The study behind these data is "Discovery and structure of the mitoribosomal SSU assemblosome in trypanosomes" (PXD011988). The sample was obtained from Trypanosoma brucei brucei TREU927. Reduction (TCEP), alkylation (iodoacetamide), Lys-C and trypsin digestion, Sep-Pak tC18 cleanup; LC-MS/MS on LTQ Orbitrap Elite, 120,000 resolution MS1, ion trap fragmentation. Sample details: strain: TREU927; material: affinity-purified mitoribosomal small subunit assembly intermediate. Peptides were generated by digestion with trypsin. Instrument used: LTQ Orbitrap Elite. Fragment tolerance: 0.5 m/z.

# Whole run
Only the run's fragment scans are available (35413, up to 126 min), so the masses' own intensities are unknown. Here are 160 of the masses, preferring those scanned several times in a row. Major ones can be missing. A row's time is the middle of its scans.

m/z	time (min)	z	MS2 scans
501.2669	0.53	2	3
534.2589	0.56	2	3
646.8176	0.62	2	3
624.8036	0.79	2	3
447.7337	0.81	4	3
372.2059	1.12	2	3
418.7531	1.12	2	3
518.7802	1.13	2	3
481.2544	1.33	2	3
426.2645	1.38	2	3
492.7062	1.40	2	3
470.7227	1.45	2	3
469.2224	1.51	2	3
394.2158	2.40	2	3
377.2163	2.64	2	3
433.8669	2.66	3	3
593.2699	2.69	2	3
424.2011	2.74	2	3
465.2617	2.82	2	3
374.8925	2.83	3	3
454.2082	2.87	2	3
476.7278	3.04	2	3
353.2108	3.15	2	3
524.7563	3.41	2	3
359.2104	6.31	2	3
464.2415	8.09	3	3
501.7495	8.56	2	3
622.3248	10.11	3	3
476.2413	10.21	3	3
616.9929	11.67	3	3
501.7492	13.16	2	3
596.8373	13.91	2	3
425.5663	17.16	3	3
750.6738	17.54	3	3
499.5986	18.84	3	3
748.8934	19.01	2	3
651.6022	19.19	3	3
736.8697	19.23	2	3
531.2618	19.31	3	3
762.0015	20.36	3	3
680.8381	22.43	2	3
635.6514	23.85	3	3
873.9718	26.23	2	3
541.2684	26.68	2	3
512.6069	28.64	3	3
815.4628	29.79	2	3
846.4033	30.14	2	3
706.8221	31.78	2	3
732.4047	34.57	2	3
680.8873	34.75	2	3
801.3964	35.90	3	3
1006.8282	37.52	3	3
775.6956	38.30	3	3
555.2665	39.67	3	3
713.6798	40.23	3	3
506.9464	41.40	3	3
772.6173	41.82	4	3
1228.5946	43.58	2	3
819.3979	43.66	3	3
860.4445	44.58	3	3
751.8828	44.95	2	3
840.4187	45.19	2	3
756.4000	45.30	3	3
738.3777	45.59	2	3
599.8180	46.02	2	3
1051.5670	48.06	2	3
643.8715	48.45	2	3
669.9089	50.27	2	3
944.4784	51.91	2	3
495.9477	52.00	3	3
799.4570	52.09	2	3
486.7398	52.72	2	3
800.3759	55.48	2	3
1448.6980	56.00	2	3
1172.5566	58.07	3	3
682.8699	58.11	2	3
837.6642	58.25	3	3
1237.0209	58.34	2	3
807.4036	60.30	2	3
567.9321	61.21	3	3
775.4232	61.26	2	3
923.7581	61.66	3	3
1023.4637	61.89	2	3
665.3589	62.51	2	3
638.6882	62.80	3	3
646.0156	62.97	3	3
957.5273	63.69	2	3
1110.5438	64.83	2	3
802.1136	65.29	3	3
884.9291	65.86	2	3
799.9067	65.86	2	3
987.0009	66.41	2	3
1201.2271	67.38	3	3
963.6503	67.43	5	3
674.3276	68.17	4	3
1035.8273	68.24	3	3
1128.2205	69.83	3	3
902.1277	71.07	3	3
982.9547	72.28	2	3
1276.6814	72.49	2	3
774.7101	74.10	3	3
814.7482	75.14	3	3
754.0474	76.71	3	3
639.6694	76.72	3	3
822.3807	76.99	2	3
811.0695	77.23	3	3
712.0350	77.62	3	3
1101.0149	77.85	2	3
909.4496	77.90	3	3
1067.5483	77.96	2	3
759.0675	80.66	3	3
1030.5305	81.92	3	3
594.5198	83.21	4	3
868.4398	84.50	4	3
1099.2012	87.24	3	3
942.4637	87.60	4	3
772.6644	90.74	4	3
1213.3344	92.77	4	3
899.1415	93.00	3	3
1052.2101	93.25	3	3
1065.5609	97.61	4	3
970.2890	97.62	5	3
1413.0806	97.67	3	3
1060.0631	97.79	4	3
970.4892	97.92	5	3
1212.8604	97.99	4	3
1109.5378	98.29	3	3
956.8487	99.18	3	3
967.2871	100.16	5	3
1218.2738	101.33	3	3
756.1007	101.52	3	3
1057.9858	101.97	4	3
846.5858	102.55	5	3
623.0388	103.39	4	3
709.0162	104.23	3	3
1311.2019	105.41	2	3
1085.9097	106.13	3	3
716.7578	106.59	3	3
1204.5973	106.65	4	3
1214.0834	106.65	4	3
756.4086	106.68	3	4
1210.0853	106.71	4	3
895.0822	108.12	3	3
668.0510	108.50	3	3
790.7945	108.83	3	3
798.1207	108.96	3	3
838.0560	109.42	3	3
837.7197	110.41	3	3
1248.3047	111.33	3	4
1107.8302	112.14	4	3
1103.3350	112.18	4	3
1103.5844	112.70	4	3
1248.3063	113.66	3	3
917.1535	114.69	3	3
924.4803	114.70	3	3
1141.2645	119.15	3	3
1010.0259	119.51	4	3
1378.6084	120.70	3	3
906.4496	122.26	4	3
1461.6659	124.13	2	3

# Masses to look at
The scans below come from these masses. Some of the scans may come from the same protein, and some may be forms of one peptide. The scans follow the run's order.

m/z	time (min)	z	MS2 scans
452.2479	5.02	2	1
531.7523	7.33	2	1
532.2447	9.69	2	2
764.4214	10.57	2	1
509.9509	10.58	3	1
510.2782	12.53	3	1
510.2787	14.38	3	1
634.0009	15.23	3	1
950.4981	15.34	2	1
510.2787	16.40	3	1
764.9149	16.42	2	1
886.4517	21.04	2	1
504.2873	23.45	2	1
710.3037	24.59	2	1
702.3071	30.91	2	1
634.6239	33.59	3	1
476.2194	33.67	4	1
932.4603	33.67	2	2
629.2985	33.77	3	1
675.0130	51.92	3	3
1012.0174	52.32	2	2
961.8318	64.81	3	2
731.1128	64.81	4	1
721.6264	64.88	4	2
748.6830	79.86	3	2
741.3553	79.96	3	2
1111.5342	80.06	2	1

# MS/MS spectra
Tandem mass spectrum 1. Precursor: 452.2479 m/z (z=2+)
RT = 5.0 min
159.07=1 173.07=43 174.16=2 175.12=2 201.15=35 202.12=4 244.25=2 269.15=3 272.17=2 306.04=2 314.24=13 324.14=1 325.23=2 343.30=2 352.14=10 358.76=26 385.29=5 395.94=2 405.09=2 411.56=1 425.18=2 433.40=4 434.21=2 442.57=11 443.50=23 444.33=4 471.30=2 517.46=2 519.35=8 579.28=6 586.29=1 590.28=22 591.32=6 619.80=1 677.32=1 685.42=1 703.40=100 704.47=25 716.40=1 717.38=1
Best match: TVLANTER
Estimated confidence: 99%
Ions assigned: 175.12 y1; 519.35 y4; 590.28 y5; 703.40 y6; 352.14 y6(2+); 201.15 b2; 314.24 b3; 385.29 b4; 173.07 a2; 471.30 a5; 443.50 p-18(2+); 591.32 y5 M+1; 704.47 y6 M+1

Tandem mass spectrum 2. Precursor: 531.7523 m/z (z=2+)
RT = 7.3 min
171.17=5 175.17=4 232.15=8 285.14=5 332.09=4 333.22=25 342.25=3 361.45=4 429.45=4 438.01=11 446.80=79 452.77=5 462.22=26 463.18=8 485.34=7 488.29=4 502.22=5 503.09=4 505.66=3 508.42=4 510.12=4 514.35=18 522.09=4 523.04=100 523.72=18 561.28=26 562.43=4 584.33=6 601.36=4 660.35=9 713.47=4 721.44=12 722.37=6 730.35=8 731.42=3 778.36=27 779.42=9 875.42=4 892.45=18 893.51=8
Best match: GLNGC(cam)VETGR
Estimated confidence: 99%
Ions assigned: 175.17 y1; 232.15 y2; 333.22 y3; 462.22 y4; 561.28 y5; 721.44 y6; 778.36 y7; 892.45 y8; 446.80 y8(2+); 171.17 b2; 285.14 b3; 342.25 b4; 502.22 b5; 601.36 b6; 730.35 b7; 875.42 y8-17; 485.34 b5-17; 584.33 b6-17; 523.04 p-18(2+); 523.72 p-17(2+); 463.18 y4 M+1; 562.43 y5 M+1; 722.37 y6 M+1; 731.42 b7 M+1; 779.42 y7 M+1; 893.51 y8 M+1

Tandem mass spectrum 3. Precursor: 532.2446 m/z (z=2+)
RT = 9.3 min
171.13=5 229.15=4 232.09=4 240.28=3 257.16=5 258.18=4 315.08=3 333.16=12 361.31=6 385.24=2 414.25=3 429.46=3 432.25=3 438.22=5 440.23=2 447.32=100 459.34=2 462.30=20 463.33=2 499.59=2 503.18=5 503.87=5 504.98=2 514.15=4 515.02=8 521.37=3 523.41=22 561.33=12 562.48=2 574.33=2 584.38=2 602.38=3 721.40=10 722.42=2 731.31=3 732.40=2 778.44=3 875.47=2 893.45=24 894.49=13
Relative to scan 2, this peptide measures about 0.98 Da heavier. The peaks in common include that scan's b2, y2, y3, y4, y5, y6 and y7.
Best match: GLN(deam)GC(cam)VETGR
Estimated confidence: 99%
Ions assigned: 232.09 y2; 333.16 y3; 462.30 y4; 561.33 y5; 721.40 y6; 361.31 y6(2+); 778.44 y7; 893.45 y8; 447.32 y8(2+); 503.87 y9(2+); 171.13 b2; 503.18 b5; 602.38 b6; 731.31 b7; 875.47 y8-18; 584.38 b6-18; 574.33 a6; 523.41 p-18(2+); 463.33 y4 M+1; 562.48 y5 M+1; 722.42 y6 M+1; 894.49 y8 M+1

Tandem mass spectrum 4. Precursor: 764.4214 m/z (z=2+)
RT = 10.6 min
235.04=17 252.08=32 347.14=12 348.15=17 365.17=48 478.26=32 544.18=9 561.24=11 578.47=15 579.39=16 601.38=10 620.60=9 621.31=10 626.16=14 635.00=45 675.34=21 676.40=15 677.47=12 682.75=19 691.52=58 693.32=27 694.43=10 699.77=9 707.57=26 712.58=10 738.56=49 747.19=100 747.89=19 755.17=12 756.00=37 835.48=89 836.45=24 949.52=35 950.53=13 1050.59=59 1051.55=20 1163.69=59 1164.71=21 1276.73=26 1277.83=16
Best match: NHLLTNPHNNIIK
Estimated confidence: 99%
Ions assigned: 601.38 y5; 738.56 y6; 835.48 y7; 949.52 y8; 1050.59 y9; 1163.69 y10; 1276.73 y11; 707.57 y12(2+); 252.08 b2; 365.17 b3; 478.26 b4; 579.39 b5; 693.32 b6; 578.47 b10(2+); 635.00 b11(2+); 691.52 b12(2+); 235.04 b2-17; 347.14 b3-18; 348.15 b3-17; 561.24 b5-18; 675.34 b6-18; 694.43 b6 M+1; 836.45 y7 M+1; 950.53 y8 M+1; 1051.55 y9 M+1; 1164.71 y10 M+1; 1277.83 y11 M+1

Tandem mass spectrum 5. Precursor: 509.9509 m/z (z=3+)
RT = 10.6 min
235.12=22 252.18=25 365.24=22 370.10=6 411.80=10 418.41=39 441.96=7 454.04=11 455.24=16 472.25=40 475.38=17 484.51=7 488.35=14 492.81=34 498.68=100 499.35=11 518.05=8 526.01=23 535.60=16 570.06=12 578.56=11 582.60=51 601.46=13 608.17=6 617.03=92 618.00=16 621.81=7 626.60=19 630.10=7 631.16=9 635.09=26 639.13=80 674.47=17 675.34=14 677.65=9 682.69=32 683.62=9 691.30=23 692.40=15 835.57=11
Same neutral mass as scan 4, at another charge and at about the same time. Recurring here: scan 4's b2, b3, b10(2+), b11(2+), b12(2+), y5 and y7.
Best match: NHLLTNPHNNIIK
Estimated confidence: 99%
Ions assigned: 601.46 y5; 370.10 y6(2+); 835.57 y7; 418.41 y7(2+); 475.38 y8(2+); 526.01 y9(2+); 582.60 y10(2+); 639.13 y11(2+); 472.25 y12(3+); 252.18 b2; 365.24 b3; 578.56 b10(2+); 635.09 b11(2+); 691.30 b12(2+); 630.10 y11-18(2+); 235.12 b2-17; 682.69 b12-18(2+)

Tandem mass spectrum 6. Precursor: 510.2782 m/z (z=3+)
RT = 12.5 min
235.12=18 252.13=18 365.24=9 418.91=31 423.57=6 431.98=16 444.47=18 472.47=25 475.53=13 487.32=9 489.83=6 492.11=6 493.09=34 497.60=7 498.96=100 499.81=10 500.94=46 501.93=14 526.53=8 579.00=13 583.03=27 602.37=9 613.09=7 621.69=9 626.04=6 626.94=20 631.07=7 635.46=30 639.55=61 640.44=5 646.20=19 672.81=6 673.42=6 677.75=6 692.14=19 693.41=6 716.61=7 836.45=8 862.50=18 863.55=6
Against scan 5, this peptide measures about 0.98 Da heavier. Shared peaks include scan 5's b2, b3, b10(2+), b11(2+), y7(2+), y10(2+), y11(2+) and y12(3+).
Best match: NHLLTNPHN(deam)NIIK
Estimated confidence: 90%
Next best: NHLLTNPHNN(deam)IIK 5%
Ions assigned under the best match: 487.32 y4; 602.37 y5; 836.45 y7; 418.91 y7(2+); 526.53 y9(2+); 583.03 y10(2+); 639.55 y11(2+); 472.47 y12(3+); 252.13 b2; 365.24 b3; 693.41 b6; 579.00 b10(2+); 635.46 b11(2+); 692.14 b12(2+); 235.12 b2-17

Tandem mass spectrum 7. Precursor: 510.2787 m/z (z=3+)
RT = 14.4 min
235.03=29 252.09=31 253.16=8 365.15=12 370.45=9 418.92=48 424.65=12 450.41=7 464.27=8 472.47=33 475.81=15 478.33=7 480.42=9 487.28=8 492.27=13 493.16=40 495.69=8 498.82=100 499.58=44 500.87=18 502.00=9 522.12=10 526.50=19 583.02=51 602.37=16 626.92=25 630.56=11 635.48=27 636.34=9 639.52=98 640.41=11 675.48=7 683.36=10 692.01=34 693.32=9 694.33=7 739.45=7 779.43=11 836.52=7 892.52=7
Same precursor as scan 6, but 2 min later. Shared peaks include scan 6's y4, y5, y7, y7(2+), y9(2+), y10(2+), y11(2+) and y12(3+).
Best match: NHLLTNPHN(deam)NIIK
Estimated confidence: 90%
Next best: NHLLTNPHNN(deam)IIK 10%
Ions assigned under the best match: 487.28 y4; 602.37 y5; 739.45 y6; 370.45 y6(2+); 836.52 y7; 418.92 y7(2+); 475.81 y8(2+); 526.50 y9(2+); 583.02 y10(2+); 639.52 y11(2+); 472.47 y12(3+); 252.09 b2; 365.15 b3; 478.33 b4; 693.32 b6; 464.27 b8(2+); 522.12 b9(2+); 635.48 b11(2+); 692.01 b12(2+); 630.56 y11-18(2+); 235.03 b2-17; 675.48 b6-18; 450.41 a4

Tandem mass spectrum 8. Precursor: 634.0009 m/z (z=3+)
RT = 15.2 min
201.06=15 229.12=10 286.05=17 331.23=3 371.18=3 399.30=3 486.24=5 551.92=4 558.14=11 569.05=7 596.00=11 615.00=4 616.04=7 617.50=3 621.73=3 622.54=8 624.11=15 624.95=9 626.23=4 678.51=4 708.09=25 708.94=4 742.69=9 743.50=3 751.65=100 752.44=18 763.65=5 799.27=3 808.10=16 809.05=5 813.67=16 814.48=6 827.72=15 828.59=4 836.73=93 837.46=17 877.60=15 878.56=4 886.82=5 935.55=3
Best match: DLGLSYTRPLHENEKK
Estimated confidence: 90%
Ions assigned: 626.23 y10(2+); 708.09 y11(2+); 751.65 y12(2+); 808.10 y13(2+); 836.73 y14(2+); 558.14 y14(3+); 596.00 y15(3+); 229.12 b2; 286.05 b3; 399.30 b4; 486.24 b5; 813.67 b14(2+); 877.60 b15(2+); 617.50 y10-18(2+); 827.72 y14-18(2+); 201.06 a2; 371.18 a4

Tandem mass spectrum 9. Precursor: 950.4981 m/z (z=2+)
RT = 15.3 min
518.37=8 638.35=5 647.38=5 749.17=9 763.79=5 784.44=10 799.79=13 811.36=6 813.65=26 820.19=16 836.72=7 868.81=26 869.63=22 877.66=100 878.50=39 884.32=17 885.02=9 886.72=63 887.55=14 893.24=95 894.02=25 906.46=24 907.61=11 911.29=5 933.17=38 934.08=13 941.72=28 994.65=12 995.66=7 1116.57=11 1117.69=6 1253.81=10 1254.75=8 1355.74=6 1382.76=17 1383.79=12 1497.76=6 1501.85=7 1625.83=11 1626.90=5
The same neutral mass as scan 8, in a different charge state and at about the same time. Shared peaks include that scan's b14(2+), b15(2+) and y14(2+).
Best match: DLGLSYTRPLHENEKK
Estimated confidence: 99%
Ions assigned: 518.37 y4; 647.38 y5; 784.44 y6; 994.65 y8; 1501.85 y12; 836.72 y14(2+); 893.24 y15(2+); 906.46 b8; 1116.57 b10; 1253.81 b11; 1382.76 b12; 749.17 b13(2+); 1625.83 b14; 813.65 b14(2+); 877.66 b15(2+); 941.72 p-18(2+); 907.61 b8 M+1; 995.66 y8 M+1; 1117.69 b10 M+1; 1254.75 b11 M+1; 1383.79 b12 M+1; 1626.90 b14 M+1

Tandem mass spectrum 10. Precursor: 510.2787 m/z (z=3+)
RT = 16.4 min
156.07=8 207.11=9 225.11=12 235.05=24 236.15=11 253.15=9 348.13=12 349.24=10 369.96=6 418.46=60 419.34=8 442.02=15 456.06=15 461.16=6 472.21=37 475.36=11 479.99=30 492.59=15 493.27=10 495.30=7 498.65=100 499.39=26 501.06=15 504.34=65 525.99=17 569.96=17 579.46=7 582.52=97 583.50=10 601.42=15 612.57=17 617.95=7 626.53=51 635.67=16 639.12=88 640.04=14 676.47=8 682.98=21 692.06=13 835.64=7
Same precursor as scan 7, but 2 min later. A modification may sit on another residue here, which would move the fragments between the two sites. Shared peaks include that scan's b11(2+), b12(2+), y6(2+), y7(2+), y8(2+), y10(2+), y11(2+) and y12(3+).
Best match: N(deam)HLLTNPHNNIIK
Estimated confidence: 90%
Next best: NHLLTN(deam)PHNNIIK 10%
Ions assigned under the best match: 601.42 y5; 369.96 y6(2+); 835.64 y7; 418.46 y7(2+); 475.36 y8(2+); 525.99 y9(2+); 582.52 y10(2+); 639.12 y11(2+); 472.21 y12(3+); 253.15 b2; 635.67 b11(2+); 692.06 b12(2+); 235.05 b2-18; 461.16 b4-18; 676.47 b6-18; 569.96 b10-18(2+); 626.53 b11-18(2+); 682.98 b12-18(2+); 225.11 a2; 504.34 p-18(3+)

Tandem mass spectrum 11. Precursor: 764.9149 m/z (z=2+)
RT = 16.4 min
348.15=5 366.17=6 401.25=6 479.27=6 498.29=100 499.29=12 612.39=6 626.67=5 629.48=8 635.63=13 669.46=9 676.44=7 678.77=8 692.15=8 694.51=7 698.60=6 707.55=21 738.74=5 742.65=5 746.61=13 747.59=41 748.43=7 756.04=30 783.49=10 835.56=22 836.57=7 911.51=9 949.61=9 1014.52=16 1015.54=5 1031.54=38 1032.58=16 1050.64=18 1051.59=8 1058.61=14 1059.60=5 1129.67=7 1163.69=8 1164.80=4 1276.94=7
Same neutral mass as scan 10, in a different charge state and at about the same time. Recurring here: scan 10's b11(2+), b12(2+) and y7.
Best match: N(deam)HLLTNPHNNIIK
Estimated confidence: 98%
Ions assigned: 835.56 y7; 949.61 y8; 1050.64 y9; 1163.69 y10; 1276.94 y11; 707.55 y12(2+); 366.17 b3; 479.27 b4; 694.51 b6; 635.63 b11(2+); 692.15 b12(2+); 698.60 y12-18(2+); 348.15 b3-18; 676.44 b6-18; 911.51 b8-17; 1014.52 a9; 756.04 p-18(2+); 836.57 y7 M+1; 1051.59 y9 M+1; 1164.80 y10 M+1

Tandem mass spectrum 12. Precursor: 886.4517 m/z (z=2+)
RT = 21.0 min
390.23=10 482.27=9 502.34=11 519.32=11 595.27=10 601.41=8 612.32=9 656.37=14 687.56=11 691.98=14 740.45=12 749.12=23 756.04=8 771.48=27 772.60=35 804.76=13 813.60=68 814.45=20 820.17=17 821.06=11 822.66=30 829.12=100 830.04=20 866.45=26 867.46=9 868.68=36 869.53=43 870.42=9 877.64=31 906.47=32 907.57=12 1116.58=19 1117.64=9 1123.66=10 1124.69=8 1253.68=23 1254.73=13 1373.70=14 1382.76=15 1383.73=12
Compared with scan 8, the neutral mass is about 128.09 Da lighter. The peaks in common include that scan's b14(2+). Moved by the same mass, divided by the ion's charge: that scan's y12(2+) to 687.56 (y11(2+) here), y14(2+) to 772.60 (y13(2+) here).
Best match: DLGLSYTRPLHENEK
Estimated confidence: 99%
Ions assigned: 390.23 y3; 519.32 y4; 656.37 y5; 866.45 y7; 1123.66 y9; 1373.70 y11; 687.56 y11(2+); 772.60 y13(2+); 829.12 y14(2+); 906.47 b8; 1116.58 b10; 1253.68 b11; 1382.76 b12; 691.98 b12(2+); 749.12 b13(2+); 813.60 b14(2+); 502.34 b9(2+) or y4-17; 877.64 p-18(2+); 867.46 y7 M+1; 907.57 b8 M+1; 1117.64 b10 M+1; 1124.69 y9 M+1; 1254.73 b11 M+1; 1383.73 b12 M+1

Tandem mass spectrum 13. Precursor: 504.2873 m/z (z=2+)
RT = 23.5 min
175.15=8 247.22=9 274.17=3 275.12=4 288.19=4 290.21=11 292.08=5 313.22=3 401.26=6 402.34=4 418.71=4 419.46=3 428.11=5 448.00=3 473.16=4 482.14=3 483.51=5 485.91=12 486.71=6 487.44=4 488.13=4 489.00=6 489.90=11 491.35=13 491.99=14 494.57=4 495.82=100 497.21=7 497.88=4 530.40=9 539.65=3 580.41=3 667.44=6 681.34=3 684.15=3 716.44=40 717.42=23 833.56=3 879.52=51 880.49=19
Best match: KYWEIIR
Estimated confidence: 99%
Ions assigned: 175.15 y1; 288.19 y2; 401.26 y3; 530.40 y4; 716.44 y5; 879.52 y6; 292.08 b2; 833.56 b6; 274.17 b2-18; 275.12 b2-17; 717.42 y5 M+1; 880.49 y6 M+1

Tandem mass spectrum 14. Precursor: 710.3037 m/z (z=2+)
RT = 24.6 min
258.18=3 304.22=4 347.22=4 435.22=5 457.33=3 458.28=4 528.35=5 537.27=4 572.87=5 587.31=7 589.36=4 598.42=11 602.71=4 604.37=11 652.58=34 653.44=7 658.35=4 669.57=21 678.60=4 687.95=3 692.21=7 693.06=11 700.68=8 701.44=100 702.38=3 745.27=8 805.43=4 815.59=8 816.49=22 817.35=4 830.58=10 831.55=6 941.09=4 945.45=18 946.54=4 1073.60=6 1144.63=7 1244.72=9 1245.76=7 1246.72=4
Best match: QFAQEAM(ox)YMER
Estimated confidence: 99%
Ions assigned: 304.22 y2; 435.22 y3; 598.42 y4; 745.27 y5; 816.49 y6; 945.45 y7; 1073.60 y8; 537.27 y8(2+); 1144.63 y9; 572.87 y9(2+); 347.22 b3; 604.37 b5; 528.35 y8-18(2+); 258.18 b2-18; 457.33 b4-18; 458.28 b4-17; 587.31 b5-17; 658.35 b6-17; 805.43 b7-17; 701.44 p-18(2+); 817.35 y6 M+1; 946.54 y7 M+1

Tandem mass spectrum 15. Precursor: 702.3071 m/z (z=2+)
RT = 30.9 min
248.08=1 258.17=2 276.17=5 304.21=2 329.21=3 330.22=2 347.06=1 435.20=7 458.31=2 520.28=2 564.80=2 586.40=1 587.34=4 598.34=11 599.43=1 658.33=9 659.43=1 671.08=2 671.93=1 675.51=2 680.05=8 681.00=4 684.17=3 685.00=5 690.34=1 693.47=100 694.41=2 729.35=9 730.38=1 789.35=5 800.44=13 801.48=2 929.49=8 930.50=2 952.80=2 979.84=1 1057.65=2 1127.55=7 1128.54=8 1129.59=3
Relative to scan 14, the neutral mass is about 15.99 Da lighter. Shared peaks include scan 14's y2, y3 and y4. Shifted by that mass: scan 14's y5 to 729.35, y6 to 800.44, y7 to 929.49, y8 to 1057.65, y9 to 1128.54.
Best match: QFAQEAMYMER
Estimated confidence: 99%
Ions assigned: 304.21 y2; 435.20 y3; 598.34 y4; 729.35 y5; 800.44 y6; 929.49 y7; 1057.65 y8; 1128.54 y9; 276.17 b2; 258.17 b2-18; 329.21 b3-18; 458.31 b4-17; 587.34 b5-17; 658.33 b6-17; 789.35 b7-17; 693.47 p-18(2+); 599.43 y4 M+1; 659.43 b6-17 M+1; 730.38 y5 M+1; 801.48 y6 M+1; 930.50 y7 M+1; 1129.59 y9 M+1

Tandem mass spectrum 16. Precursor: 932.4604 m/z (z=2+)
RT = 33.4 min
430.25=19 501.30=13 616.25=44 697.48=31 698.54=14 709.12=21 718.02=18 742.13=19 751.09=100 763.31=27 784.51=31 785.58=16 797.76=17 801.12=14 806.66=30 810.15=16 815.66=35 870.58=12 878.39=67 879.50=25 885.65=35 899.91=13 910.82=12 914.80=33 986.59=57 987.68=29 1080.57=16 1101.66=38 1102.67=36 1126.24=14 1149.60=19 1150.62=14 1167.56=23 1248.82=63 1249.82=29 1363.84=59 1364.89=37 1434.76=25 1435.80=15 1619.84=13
Best match: YAEHDFDTTSPAVLAVK
Estimated confidence: 99%
Ions assigned: 430.25 y4; 697.48 y7; 784.51 y8; 885.65 y9; 986.59 y10; 1101.66 y11; 1248.82 y12; 1363.84 y13; 751.09 y14(2+); 815.66 y15(2+); 501.30 b4; 616.25 b5; 763.31 b6; 878.39 b7; 1080.57 b9; 1167.56 b10; 1434.76 b13; 718.02 b13(2+); 810.15 b15(2+); 742.13 y14-18(2+); 1149.60 b10-18; 698.54 y7 M+1; 785.58 y8 M+1; 879.50 b7 M+1; 987.68 y10 M+1; 1150.62 b10-18 M+1; 1249.82 y12 M+1; 1364.89 y13 M+1; 1435.80 b13 M+1

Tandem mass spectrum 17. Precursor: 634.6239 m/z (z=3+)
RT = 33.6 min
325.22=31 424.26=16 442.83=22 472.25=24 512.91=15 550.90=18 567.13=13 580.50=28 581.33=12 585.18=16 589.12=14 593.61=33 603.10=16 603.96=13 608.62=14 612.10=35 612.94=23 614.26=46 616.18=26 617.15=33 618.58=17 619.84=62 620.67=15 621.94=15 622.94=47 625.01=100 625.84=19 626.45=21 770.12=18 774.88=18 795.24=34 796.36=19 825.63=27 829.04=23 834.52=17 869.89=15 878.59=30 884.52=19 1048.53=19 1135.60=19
Against scan 16, this peptide measures about 37.94 Da heavier. Moved by the same mass, divided by the ion's charge: scan 16's b15(2+) to 829.04, y14(2+) to 770.12, y15(2+) to 834.52.
Best match: YAEHDFDTTSPAVLAVK with a calcium ion in place of two protons (+37.947 Da) (unlocalised)
Estimated confidence: 90%
Ions assigned: 625.01 y12(2+); 770.12 y14(2+); 834.52 y15(2+); 580.50 y16(3+); 603.10 b10(2+); 829.04 b15(2+); 878.59 b16(2+)

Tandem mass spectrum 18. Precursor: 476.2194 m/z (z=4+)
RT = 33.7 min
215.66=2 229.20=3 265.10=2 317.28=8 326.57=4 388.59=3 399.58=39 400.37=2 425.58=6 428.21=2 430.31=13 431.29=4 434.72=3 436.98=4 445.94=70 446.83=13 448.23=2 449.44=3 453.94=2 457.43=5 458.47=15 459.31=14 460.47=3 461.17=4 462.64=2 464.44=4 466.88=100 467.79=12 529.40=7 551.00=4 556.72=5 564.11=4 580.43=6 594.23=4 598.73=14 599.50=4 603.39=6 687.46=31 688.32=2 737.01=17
Best match: YAEHDFDTTSPAVLAVK + a calcium ion in place of two protons (+37.947 Da) (site open)
Estimated confidence: 90%
Ions assigned: 317.28 y3; 430.31 y4; 529.40 y5; 458.47 b7(2+); 603.39 b10(2+); 687.46 b12(2+); 737.01 b13(2+); 229.20 y2-17; 431.29 y4 M+1

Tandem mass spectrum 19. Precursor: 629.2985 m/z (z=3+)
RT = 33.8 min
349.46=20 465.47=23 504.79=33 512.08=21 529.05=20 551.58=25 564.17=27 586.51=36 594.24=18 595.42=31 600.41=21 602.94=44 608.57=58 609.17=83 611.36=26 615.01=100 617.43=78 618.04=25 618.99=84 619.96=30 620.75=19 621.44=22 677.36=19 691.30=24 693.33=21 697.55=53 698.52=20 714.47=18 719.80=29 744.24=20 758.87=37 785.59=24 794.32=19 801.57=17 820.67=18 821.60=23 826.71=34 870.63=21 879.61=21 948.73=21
Against scan 17, this peptide measures about 15.98 Da lighter. Moved by the same mass, divided by the ion's charge: scan 17's b10(2+) to 595.42, b16(2+) to 870.63, y15(2+) to 826.71.
Best match: YAEHDFDTTSPAVLAVK with a sodium ion in place of a proton (+21.982 Da); the site is not settled
Estimated confidence: 90%
Ions assigned: 600.41 y6; 697.55 y7; 349.46 y7(2+); 826.71 y15(2+); 595.42 b10(2+); 785.59 b14(2+); 870.63 b16(2+); 586.51 b10-18(2+); 719.80 b13-18(2+); 698.52 y7 M+1

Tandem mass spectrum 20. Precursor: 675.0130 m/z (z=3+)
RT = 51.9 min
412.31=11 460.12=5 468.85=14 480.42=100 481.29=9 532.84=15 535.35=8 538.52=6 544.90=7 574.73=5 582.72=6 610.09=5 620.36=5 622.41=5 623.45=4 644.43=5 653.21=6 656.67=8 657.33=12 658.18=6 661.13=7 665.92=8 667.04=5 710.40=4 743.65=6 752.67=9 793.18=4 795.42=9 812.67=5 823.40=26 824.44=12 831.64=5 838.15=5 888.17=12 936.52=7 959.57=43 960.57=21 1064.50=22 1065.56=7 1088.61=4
Best match: DHDVQDILQPPNLVTYR
Estimated confidence: 90%
Ions assigned: 959.57 y8; 480.42 y8(2+); 657.33 y11(2+); 710.40 b6; 823.40 b7; 412.31 b7(2+); 936.52 b8; 468.85 b8(2+); 1064.50 b9; 532.84 b9(2+); 743.65 b13(2+); 793.18 b14(2+); 535.35 y9-18(2+); 795.42 a7; 824.44 b7 M+1; 960.57 y8 M+1; 1065.56 b9 M+1

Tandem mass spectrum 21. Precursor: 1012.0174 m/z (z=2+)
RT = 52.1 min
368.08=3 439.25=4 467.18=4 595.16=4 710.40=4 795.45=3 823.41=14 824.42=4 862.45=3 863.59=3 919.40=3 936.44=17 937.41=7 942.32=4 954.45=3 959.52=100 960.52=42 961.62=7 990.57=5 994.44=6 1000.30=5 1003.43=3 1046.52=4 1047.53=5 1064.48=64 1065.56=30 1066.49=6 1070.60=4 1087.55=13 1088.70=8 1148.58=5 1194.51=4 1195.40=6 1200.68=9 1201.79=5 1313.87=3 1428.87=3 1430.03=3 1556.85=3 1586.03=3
The same neutral mass as scan 20, in a different charge state and at about the same time. The peaks in common include scan 20's b6, b7, b8, b9 and y8.
Best match: DHDVQDILQPPNLVTYR
Estimated confidence: 99%
Ions assigned: 439.25 y3; 862.45 y7; 959.52 y8; 1087.55 y9; 1200.68 y10; 1313.87 y11; 1428.87 y12; 954.45 y16(2+); 368.08 b3; 467.18 b4; 595.16 b5; 710.40 b6; 823.41 b7; 936.44 b8; 1064.48 b9; 1070.60 y9-17; 919.40 b8-17; 1046.52 b9-18; 1047.53 b9-17; 795.45 a7; 824.42 b7 M+1; 937.41 b8 M+1; 960.52 y8 M+1; 1065.56 b9 M+1; 1088.70 y9 M+1; 1201.79 y10 M+1; 1430.03 y12 M+1

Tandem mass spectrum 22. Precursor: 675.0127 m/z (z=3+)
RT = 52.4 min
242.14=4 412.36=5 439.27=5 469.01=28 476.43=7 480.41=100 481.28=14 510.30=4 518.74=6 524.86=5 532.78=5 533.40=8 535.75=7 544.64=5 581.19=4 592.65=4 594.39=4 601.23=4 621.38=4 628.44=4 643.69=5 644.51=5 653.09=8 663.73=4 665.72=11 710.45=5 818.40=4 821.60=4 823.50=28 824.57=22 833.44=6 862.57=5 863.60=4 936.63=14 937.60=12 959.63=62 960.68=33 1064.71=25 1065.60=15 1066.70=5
Same precursor as scan 20. Recurring here: scan 20's b7, b7(2+), b8, b8(2+), b9, b9(2+), y8 and y8(2+).
Best match: DHDVQDILQPPNLVTYR
Estimated confidence: 90%
Ions assigned: 862.57 y7; 959.63 y8; 480.41 y8(2+); 544.64 y9(2+); 601.23 y10(2+); 710.45 b6; 823.50 b7; 412.36 b7(2+); 936.63 b8; 469.01 b8(2+); 1064.71 b9; 532.78 b9(2+); 863.60 y7 M+1; 960.68 y8 M+1; 1065.60 b9 M+1

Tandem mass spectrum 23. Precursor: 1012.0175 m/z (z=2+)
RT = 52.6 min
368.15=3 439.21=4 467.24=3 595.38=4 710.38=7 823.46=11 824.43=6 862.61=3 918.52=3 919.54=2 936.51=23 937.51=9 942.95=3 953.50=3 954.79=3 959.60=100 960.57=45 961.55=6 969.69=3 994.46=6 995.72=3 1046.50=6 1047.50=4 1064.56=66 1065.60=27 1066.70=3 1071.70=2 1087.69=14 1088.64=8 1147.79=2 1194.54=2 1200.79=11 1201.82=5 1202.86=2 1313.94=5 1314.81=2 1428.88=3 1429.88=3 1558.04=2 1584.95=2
Same precursor as scan 21 and at about the same time. Recurring here: scan 21's b9, y7, y8, y9, y10, y11, y12 and y16(2+).
Best match: DHDVQDILQPPNLVTYR
Estimated confidence: 99%
Ions assigned: 862.61 y7; 959.60 y8; 1087.69 y9; 1200.79 y10; 1313.94 y11; 1428.88 y12; 954.79 y16(2+); 368.15 b3; 467.24 b4; 595.38 b5; 710.38 b6; 823.46 b7; 936.51 b8; 1064.56 b9; 1584.95 b14; 918.52 b8-18; 1046.50 b9-18; 824.43 b7 M+1; 937.51 b8 M+1; 960.57 y8 M+1; 1065.60 b9 M+1; 1088.64 y9 M+1; 1201.82 y10 M+1; 1314.81 y11 M+1; 1429.88 y12 M+1

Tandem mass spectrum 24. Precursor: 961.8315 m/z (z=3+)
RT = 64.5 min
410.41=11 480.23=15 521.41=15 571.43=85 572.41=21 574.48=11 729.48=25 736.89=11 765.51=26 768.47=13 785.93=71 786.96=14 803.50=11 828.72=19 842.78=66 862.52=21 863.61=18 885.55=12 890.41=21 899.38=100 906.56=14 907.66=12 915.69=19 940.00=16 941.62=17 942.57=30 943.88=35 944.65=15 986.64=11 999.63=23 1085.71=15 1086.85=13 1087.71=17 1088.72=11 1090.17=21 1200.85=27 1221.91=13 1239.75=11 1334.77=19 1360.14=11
Compared with scan 23, the neutral mass is about 860.45 Da heavier. Recurring here: scan 23's y7, y9 and y10.
Best match: YWEIIRDHDVQDILQPPNLVTYR
Estimated confidence: 90%
Ions assigned: 765.51 y6; 862.52 y7; 1087.71 y9; 1200.85 y10; 828.72 y14(2+); 1090.17 y18(2+); 785.93 b12(2+); 842.78 b13(2+); 899.38 b14(2+); 521.41 y4-17; 941.62 y8-18; 942.57 y8-17; 574.48 b4-18; 1085.71 a8; 1088.72 y9 M+1

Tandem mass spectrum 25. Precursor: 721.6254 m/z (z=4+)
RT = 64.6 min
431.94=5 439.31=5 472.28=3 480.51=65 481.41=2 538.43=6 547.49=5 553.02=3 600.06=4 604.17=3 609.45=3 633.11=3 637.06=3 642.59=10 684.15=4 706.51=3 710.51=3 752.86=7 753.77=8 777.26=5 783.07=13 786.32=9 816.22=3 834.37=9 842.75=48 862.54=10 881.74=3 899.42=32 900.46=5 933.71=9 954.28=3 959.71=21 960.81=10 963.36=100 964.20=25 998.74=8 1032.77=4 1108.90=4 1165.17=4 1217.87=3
The same neutral mass as scan 24, in a different charge state and at about the same time. Recurring here: scan 24's b12(2+), b13(2+), b14(2+) and y7.
Best match: YWEIIRDHDVQDILQPPNLVTYR
Estimated confidence: 90%
Ions assigned: 439.31 y3; 538.43 y4; 862.54 y7; 959.71 y8; 480.51 y8(2+); 786.32 b12(2+); 842.75 b13(2+); 899.42 b14(2+); 963.36 b15(2+); 642.59 b15(3+); 783.07 b19(3+); 960.81 y8 M+1

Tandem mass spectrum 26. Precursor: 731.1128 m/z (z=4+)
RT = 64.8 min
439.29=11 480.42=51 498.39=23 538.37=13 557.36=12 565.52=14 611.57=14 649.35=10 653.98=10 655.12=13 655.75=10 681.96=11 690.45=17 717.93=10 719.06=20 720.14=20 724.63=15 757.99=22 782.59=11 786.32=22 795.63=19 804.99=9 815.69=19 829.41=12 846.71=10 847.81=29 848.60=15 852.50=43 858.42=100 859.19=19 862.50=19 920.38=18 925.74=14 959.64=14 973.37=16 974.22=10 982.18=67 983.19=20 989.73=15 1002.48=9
Against scan 24, the neutral mass is about 37.95 Da heavier. The peaks in common include that scan's y7. Shifted by that mass, divided by the ion's charge: that scan's b12(2+) to 804.99, y14(2+) to 847.81.
Best match: YWEIIRDHDVQDILQPPNLVTYR and a calcium ion in place of two protons (+37.947 Da), position not fixed by the fragments
Estimated confidence: 90%
Ions assigned: 439.29 y3; 538.37 y4; 862.50 y7; 959.64 y8; 480.42 y8(2+); 847.81 y14(2+); 858.42 y21(3+); 920.38 y22(3+); 557.36 b8(2+); 804.99 b12(2+); 982.18 b15(2+)

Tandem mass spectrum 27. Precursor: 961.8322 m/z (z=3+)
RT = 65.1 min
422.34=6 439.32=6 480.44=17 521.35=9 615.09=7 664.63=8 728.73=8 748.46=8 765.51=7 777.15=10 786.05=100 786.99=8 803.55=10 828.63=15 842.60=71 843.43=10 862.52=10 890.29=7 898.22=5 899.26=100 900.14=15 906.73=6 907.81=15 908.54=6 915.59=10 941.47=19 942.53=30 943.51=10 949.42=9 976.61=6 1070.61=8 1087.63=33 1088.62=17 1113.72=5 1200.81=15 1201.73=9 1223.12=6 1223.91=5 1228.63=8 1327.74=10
The same precursor as scan 24. Recurring here: scan 24's b12(2+), b13(2+), b14(2+), y6, y7, y9, y10 and y14(2+).
Best match: YWEIIRDHDVQDILQPPNLVTYR
Estimated confidence: 99%
Ions assigned: 439.32 y3; 765.51 y6; 862.52 y7; 1087.63 y9; 1200.81 y10; 828.63 y14(2+); 907.81 y22(3+); 976.61 b7; 1113.72 b8; 1228.63 b9; 615.09 b9(2+); 1327.74 b10; 664.63 b10(2+); 728.73 b11(2+); 786.05 b12(2+); 842.60 b13(2+); 899.26 b14(2+); 1223.12 b20(2+); 521.35 y4-17; 748.46 y6-17; 941.47 y8-18; 942.53 y8-17; 1070.61 y9-17; 943.51 y8-17 M+1; 1088.62 y9 M+1; 1201.73 y10 M+1

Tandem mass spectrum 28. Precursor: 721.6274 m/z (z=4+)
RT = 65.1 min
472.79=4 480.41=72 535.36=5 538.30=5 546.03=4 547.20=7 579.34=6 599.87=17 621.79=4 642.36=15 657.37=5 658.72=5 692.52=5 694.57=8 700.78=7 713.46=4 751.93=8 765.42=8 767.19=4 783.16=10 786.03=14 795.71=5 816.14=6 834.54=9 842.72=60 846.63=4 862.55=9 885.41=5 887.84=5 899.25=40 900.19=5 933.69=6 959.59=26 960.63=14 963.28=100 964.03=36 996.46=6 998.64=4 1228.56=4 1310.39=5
The same neutral mass as scan 27, in a different charge state and at about the same time. Shared peaks include scan 27's b9, b12(2+), b13(2+), b14(2+), y6 and y7.
Best match: YWEIIRDHDVQDILQPPNLVTYR
Estimated confidence: 90%
Ions assigned: 538.30 y4; 765.42 y6; 862.55 y7; 959.59 y8; 480.41 y8(2+); 657.37 y11(2+); 1228.56 b9; 786.03 b12(2+); 842.72 b13(2+); 899.25 b14(2+); 599.87 b14(3+); 963.28 b15(2+); 642.36 b15(3+); 783.16 b19(3+); 960.63 y8 M+1

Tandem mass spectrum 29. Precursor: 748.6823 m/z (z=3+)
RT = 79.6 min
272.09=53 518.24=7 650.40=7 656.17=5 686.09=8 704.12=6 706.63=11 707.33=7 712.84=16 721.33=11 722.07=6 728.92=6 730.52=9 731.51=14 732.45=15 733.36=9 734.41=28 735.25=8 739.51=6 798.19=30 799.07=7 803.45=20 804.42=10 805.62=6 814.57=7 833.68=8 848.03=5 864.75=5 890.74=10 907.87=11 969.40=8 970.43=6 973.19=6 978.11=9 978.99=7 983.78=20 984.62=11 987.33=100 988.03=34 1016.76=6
Best match: YDWNAGLAISTNLADVMDPR with a sodium ion in place of a proton (+21.982 Da); the site is not settled
Estimated confidence: 40%
Ions assigned: 272.09 y2; 518.24 y4; 712.84 y13(2+); 798.19 y15(2+); 833.68 y16(2+); 890.74 y17(2+); 983.78 y18(2+); 650.40 b5; 707.33 b6; 814.57 b15(2+); 987.33 b18(2+); 803.45 b7-17; 978.11 b18-18(2+); 804.42 b7-17 M+1

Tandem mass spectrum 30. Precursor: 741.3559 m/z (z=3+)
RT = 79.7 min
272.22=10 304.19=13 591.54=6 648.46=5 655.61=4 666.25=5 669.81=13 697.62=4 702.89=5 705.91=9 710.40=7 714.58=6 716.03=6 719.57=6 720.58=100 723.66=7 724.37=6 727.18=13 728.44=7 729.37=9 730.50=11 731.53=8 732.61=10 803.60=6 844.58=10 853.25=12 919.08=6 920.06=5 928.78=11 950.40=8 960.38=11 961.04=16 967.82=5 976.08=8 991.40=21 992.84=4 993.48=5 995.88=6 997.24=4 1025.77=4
Best match: YDWNAGLAISTNLADVMDPR
Estimated confidence: 60%
Ions assigned: 272.22 y2; 732.61 y6; 666.25 y12(2+); 710.40 b13(2+); 853.25 b16(2+); 976.08 b18(2+)

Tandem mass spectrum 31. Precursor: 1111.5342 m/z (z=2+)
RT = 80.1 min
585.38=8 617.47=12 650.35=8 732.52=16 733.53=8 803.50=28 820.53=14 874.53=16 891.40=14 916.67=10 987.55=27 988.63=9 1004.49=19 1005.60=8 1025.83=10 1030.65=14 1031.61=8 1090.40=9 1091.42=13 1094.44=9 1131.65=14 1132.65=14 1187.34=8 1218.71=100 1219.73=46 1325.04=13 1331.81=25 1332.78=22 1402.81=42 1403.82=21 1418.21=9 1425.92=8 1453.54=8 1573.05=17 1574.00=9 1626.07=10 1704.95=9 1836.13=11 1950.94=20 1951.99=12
Best match: YDWNAGLAISTNLADVMDPR
Estimated confidence: 99%
Ions assigned: 617.47 y5; 732.52 y6; 916.67 y8; 1030.65 y9; 1131.65 y10; 1218.71 y11; 1331.81 y12; 1402.81 y13; 1573.05 y15; 650.35 b5; 820.53 b7; 891.40 b8; 1004.49 b9; 1704.95 b16; 1836.13 b17; 1950.94 b18; 874.53 b8-17; 987.55 b9-17; 803.50 y7 or b7-17; 733.53 y6 M+1; 988.63 b9-17 M+1; 1005.60 b9 M+1; 1031.61 y9 M+1; 1219.73 y11 M+1; 1332.78 y12 M+1; 1403.82 y13 M+1; 1574.00 y15 M+1; 1951.99 b18 M+1

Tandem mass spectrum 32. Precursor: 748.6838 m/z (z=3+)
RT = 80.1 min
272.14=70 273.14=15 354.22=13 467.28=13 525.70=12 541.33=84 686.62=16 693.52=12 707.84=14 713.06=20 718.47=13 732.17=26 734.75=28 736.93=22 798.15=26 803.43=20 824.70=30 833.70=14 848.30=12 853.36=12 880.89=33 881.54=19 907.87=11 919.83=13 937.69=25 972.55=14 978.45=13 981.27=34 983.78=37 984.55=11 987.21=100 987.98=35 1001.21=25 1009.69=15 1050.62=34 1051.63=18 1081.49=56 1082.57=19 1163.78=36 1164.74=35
Best match: unidentified

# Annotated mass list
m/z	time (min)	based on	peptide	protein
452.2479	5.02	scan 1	TVLANTER	Uncharacterized protein (Q4GZ99)
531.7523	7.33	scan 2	GLNGC(cam)VETGR	Uncharacterized protein (Q4GZ99)
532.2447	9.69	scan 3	GLN(deam)GC(cam)VETGR	Uncharacterized protein (Q4GZ99)
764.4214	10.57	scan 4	NHLLTNPHNNIIK	Uncharacterized protein (Q4GZ99)
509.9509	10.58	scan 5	NHLLTNPHNNIIK	Uncharacterized protein (Q4GZ99)
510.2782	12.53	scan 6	NHLLTNPHN(deam)NIIK (site uncertain)	Uncharacterized protein (Q4GZ99)
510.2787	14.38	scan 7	NHLLTNPHN(deam)NIIK (site uncertain)	Uncharacterized protein (Q4GZ99)
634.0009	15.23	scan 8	DLGLSYTRPLHENEKK	Uncharacterized protein (Q4GZ99)
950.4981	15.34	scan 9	DLGLSYTRPLHENEKK	Uncharacterized protein (Q4GZ99)
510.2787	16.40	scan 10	N(deam)HLLTNPHNNIIK (site uncertain)	Uncharacterized protein (Q4GZ99)
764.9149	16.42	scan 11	N(deam)HLLTNPHNNIIK	Uncharacterized protein (Q4GZ99)
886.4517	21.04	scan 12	DLGLSYTRPLHENEK	Uncharacterized protein (Q4GZ99)
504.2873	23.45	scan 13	KYWEIIR	Uncharacterized protein (Q4GZ99)
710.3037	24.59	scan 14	QFAQEAM(ox)YMER	Uncharacterized protein (Q4GZ99)
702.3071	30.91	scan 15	QFAQEAMYMER	Uncharacterized protein (Q4GZ99)
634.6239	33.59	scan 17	YAEHDFDTTSPAVLAVK with a calcium ion in place of two protons (+37.947 Da); the site is not settled	Uncharacterized protein (Q4GZ99)
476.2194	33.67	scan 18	YAEHDFDTTSPAVLAVK and a calcium ion in place of two protons (+37.947 Da), position not fixed by the fragments	Uncharacterized protein (Q4GZ99)
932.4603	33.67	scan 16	YAEHDFDTTSPAVLAVK	Uncharacterized protein (Q4GZ99)
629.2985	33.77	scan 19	YAEHDFDTTSPAVLAVK + a sodium ion in place of a proton (+21.982 Da) (site open)	Uncharacterized protein (Q4GZ99)
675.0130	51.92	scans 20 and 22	DHDVQDILQPPNLVTYR	Uncharacterized protein (Q4GZ99)
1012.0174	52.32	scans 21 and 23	DHDVQDILQPPNLVTYR	Uncharacterized protein (Q4GZ99)
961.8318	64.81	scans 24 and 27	YWEIIRDHDVQDILQPPNLVTYR	Uncharacterized protein (Q4GZ99)
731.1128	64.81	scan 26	YWEIIRDHDVQDILQPPNLVTYR with a calcium ion in place of two protons (+37.947 Da) (unlocalised)	Uncharacterized protein (Q4GZ99)
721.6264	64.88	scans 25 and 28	YWEIIRDHDVQDILQPPNLVTYR	Uncharacterized protein (Q4GZ99)
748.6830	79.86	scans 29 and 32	YDWNAGLAISTNLADVMDPR, carrying a sodium ion in place of a proton (+21.982 Da) at an undetermined site (only a guess)	Uncharacterized protein (Q4GZ99), if the peptide is right
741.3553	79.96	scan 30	YDWNAGLAISTNLADVMDPR (uncertain)	Uncharacterized protein (Q4GZ99), if the peptide is right
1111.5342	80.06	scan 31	YDWNAGLAISTNLADVMDPR	Uncharacterized protein (Q4GZ99)

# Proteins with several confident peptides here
- Scans 1, 2, 3, 4, 5, 6, 7, 8, 9, 10, 11, 12, 13, 14, 15, 16, 17, 18, 19, 20, 21, 22, 23, 24, 25, 26, 27, 28 and 31: 11 peptides of Uncharacterized protein (TB927.1.1200, Q4GZ99). These scans cover residues 200-227, 237-257, 273-296, 303-332 and 340-355 of its 429 residues. Scans 29 and 30 may belong here too.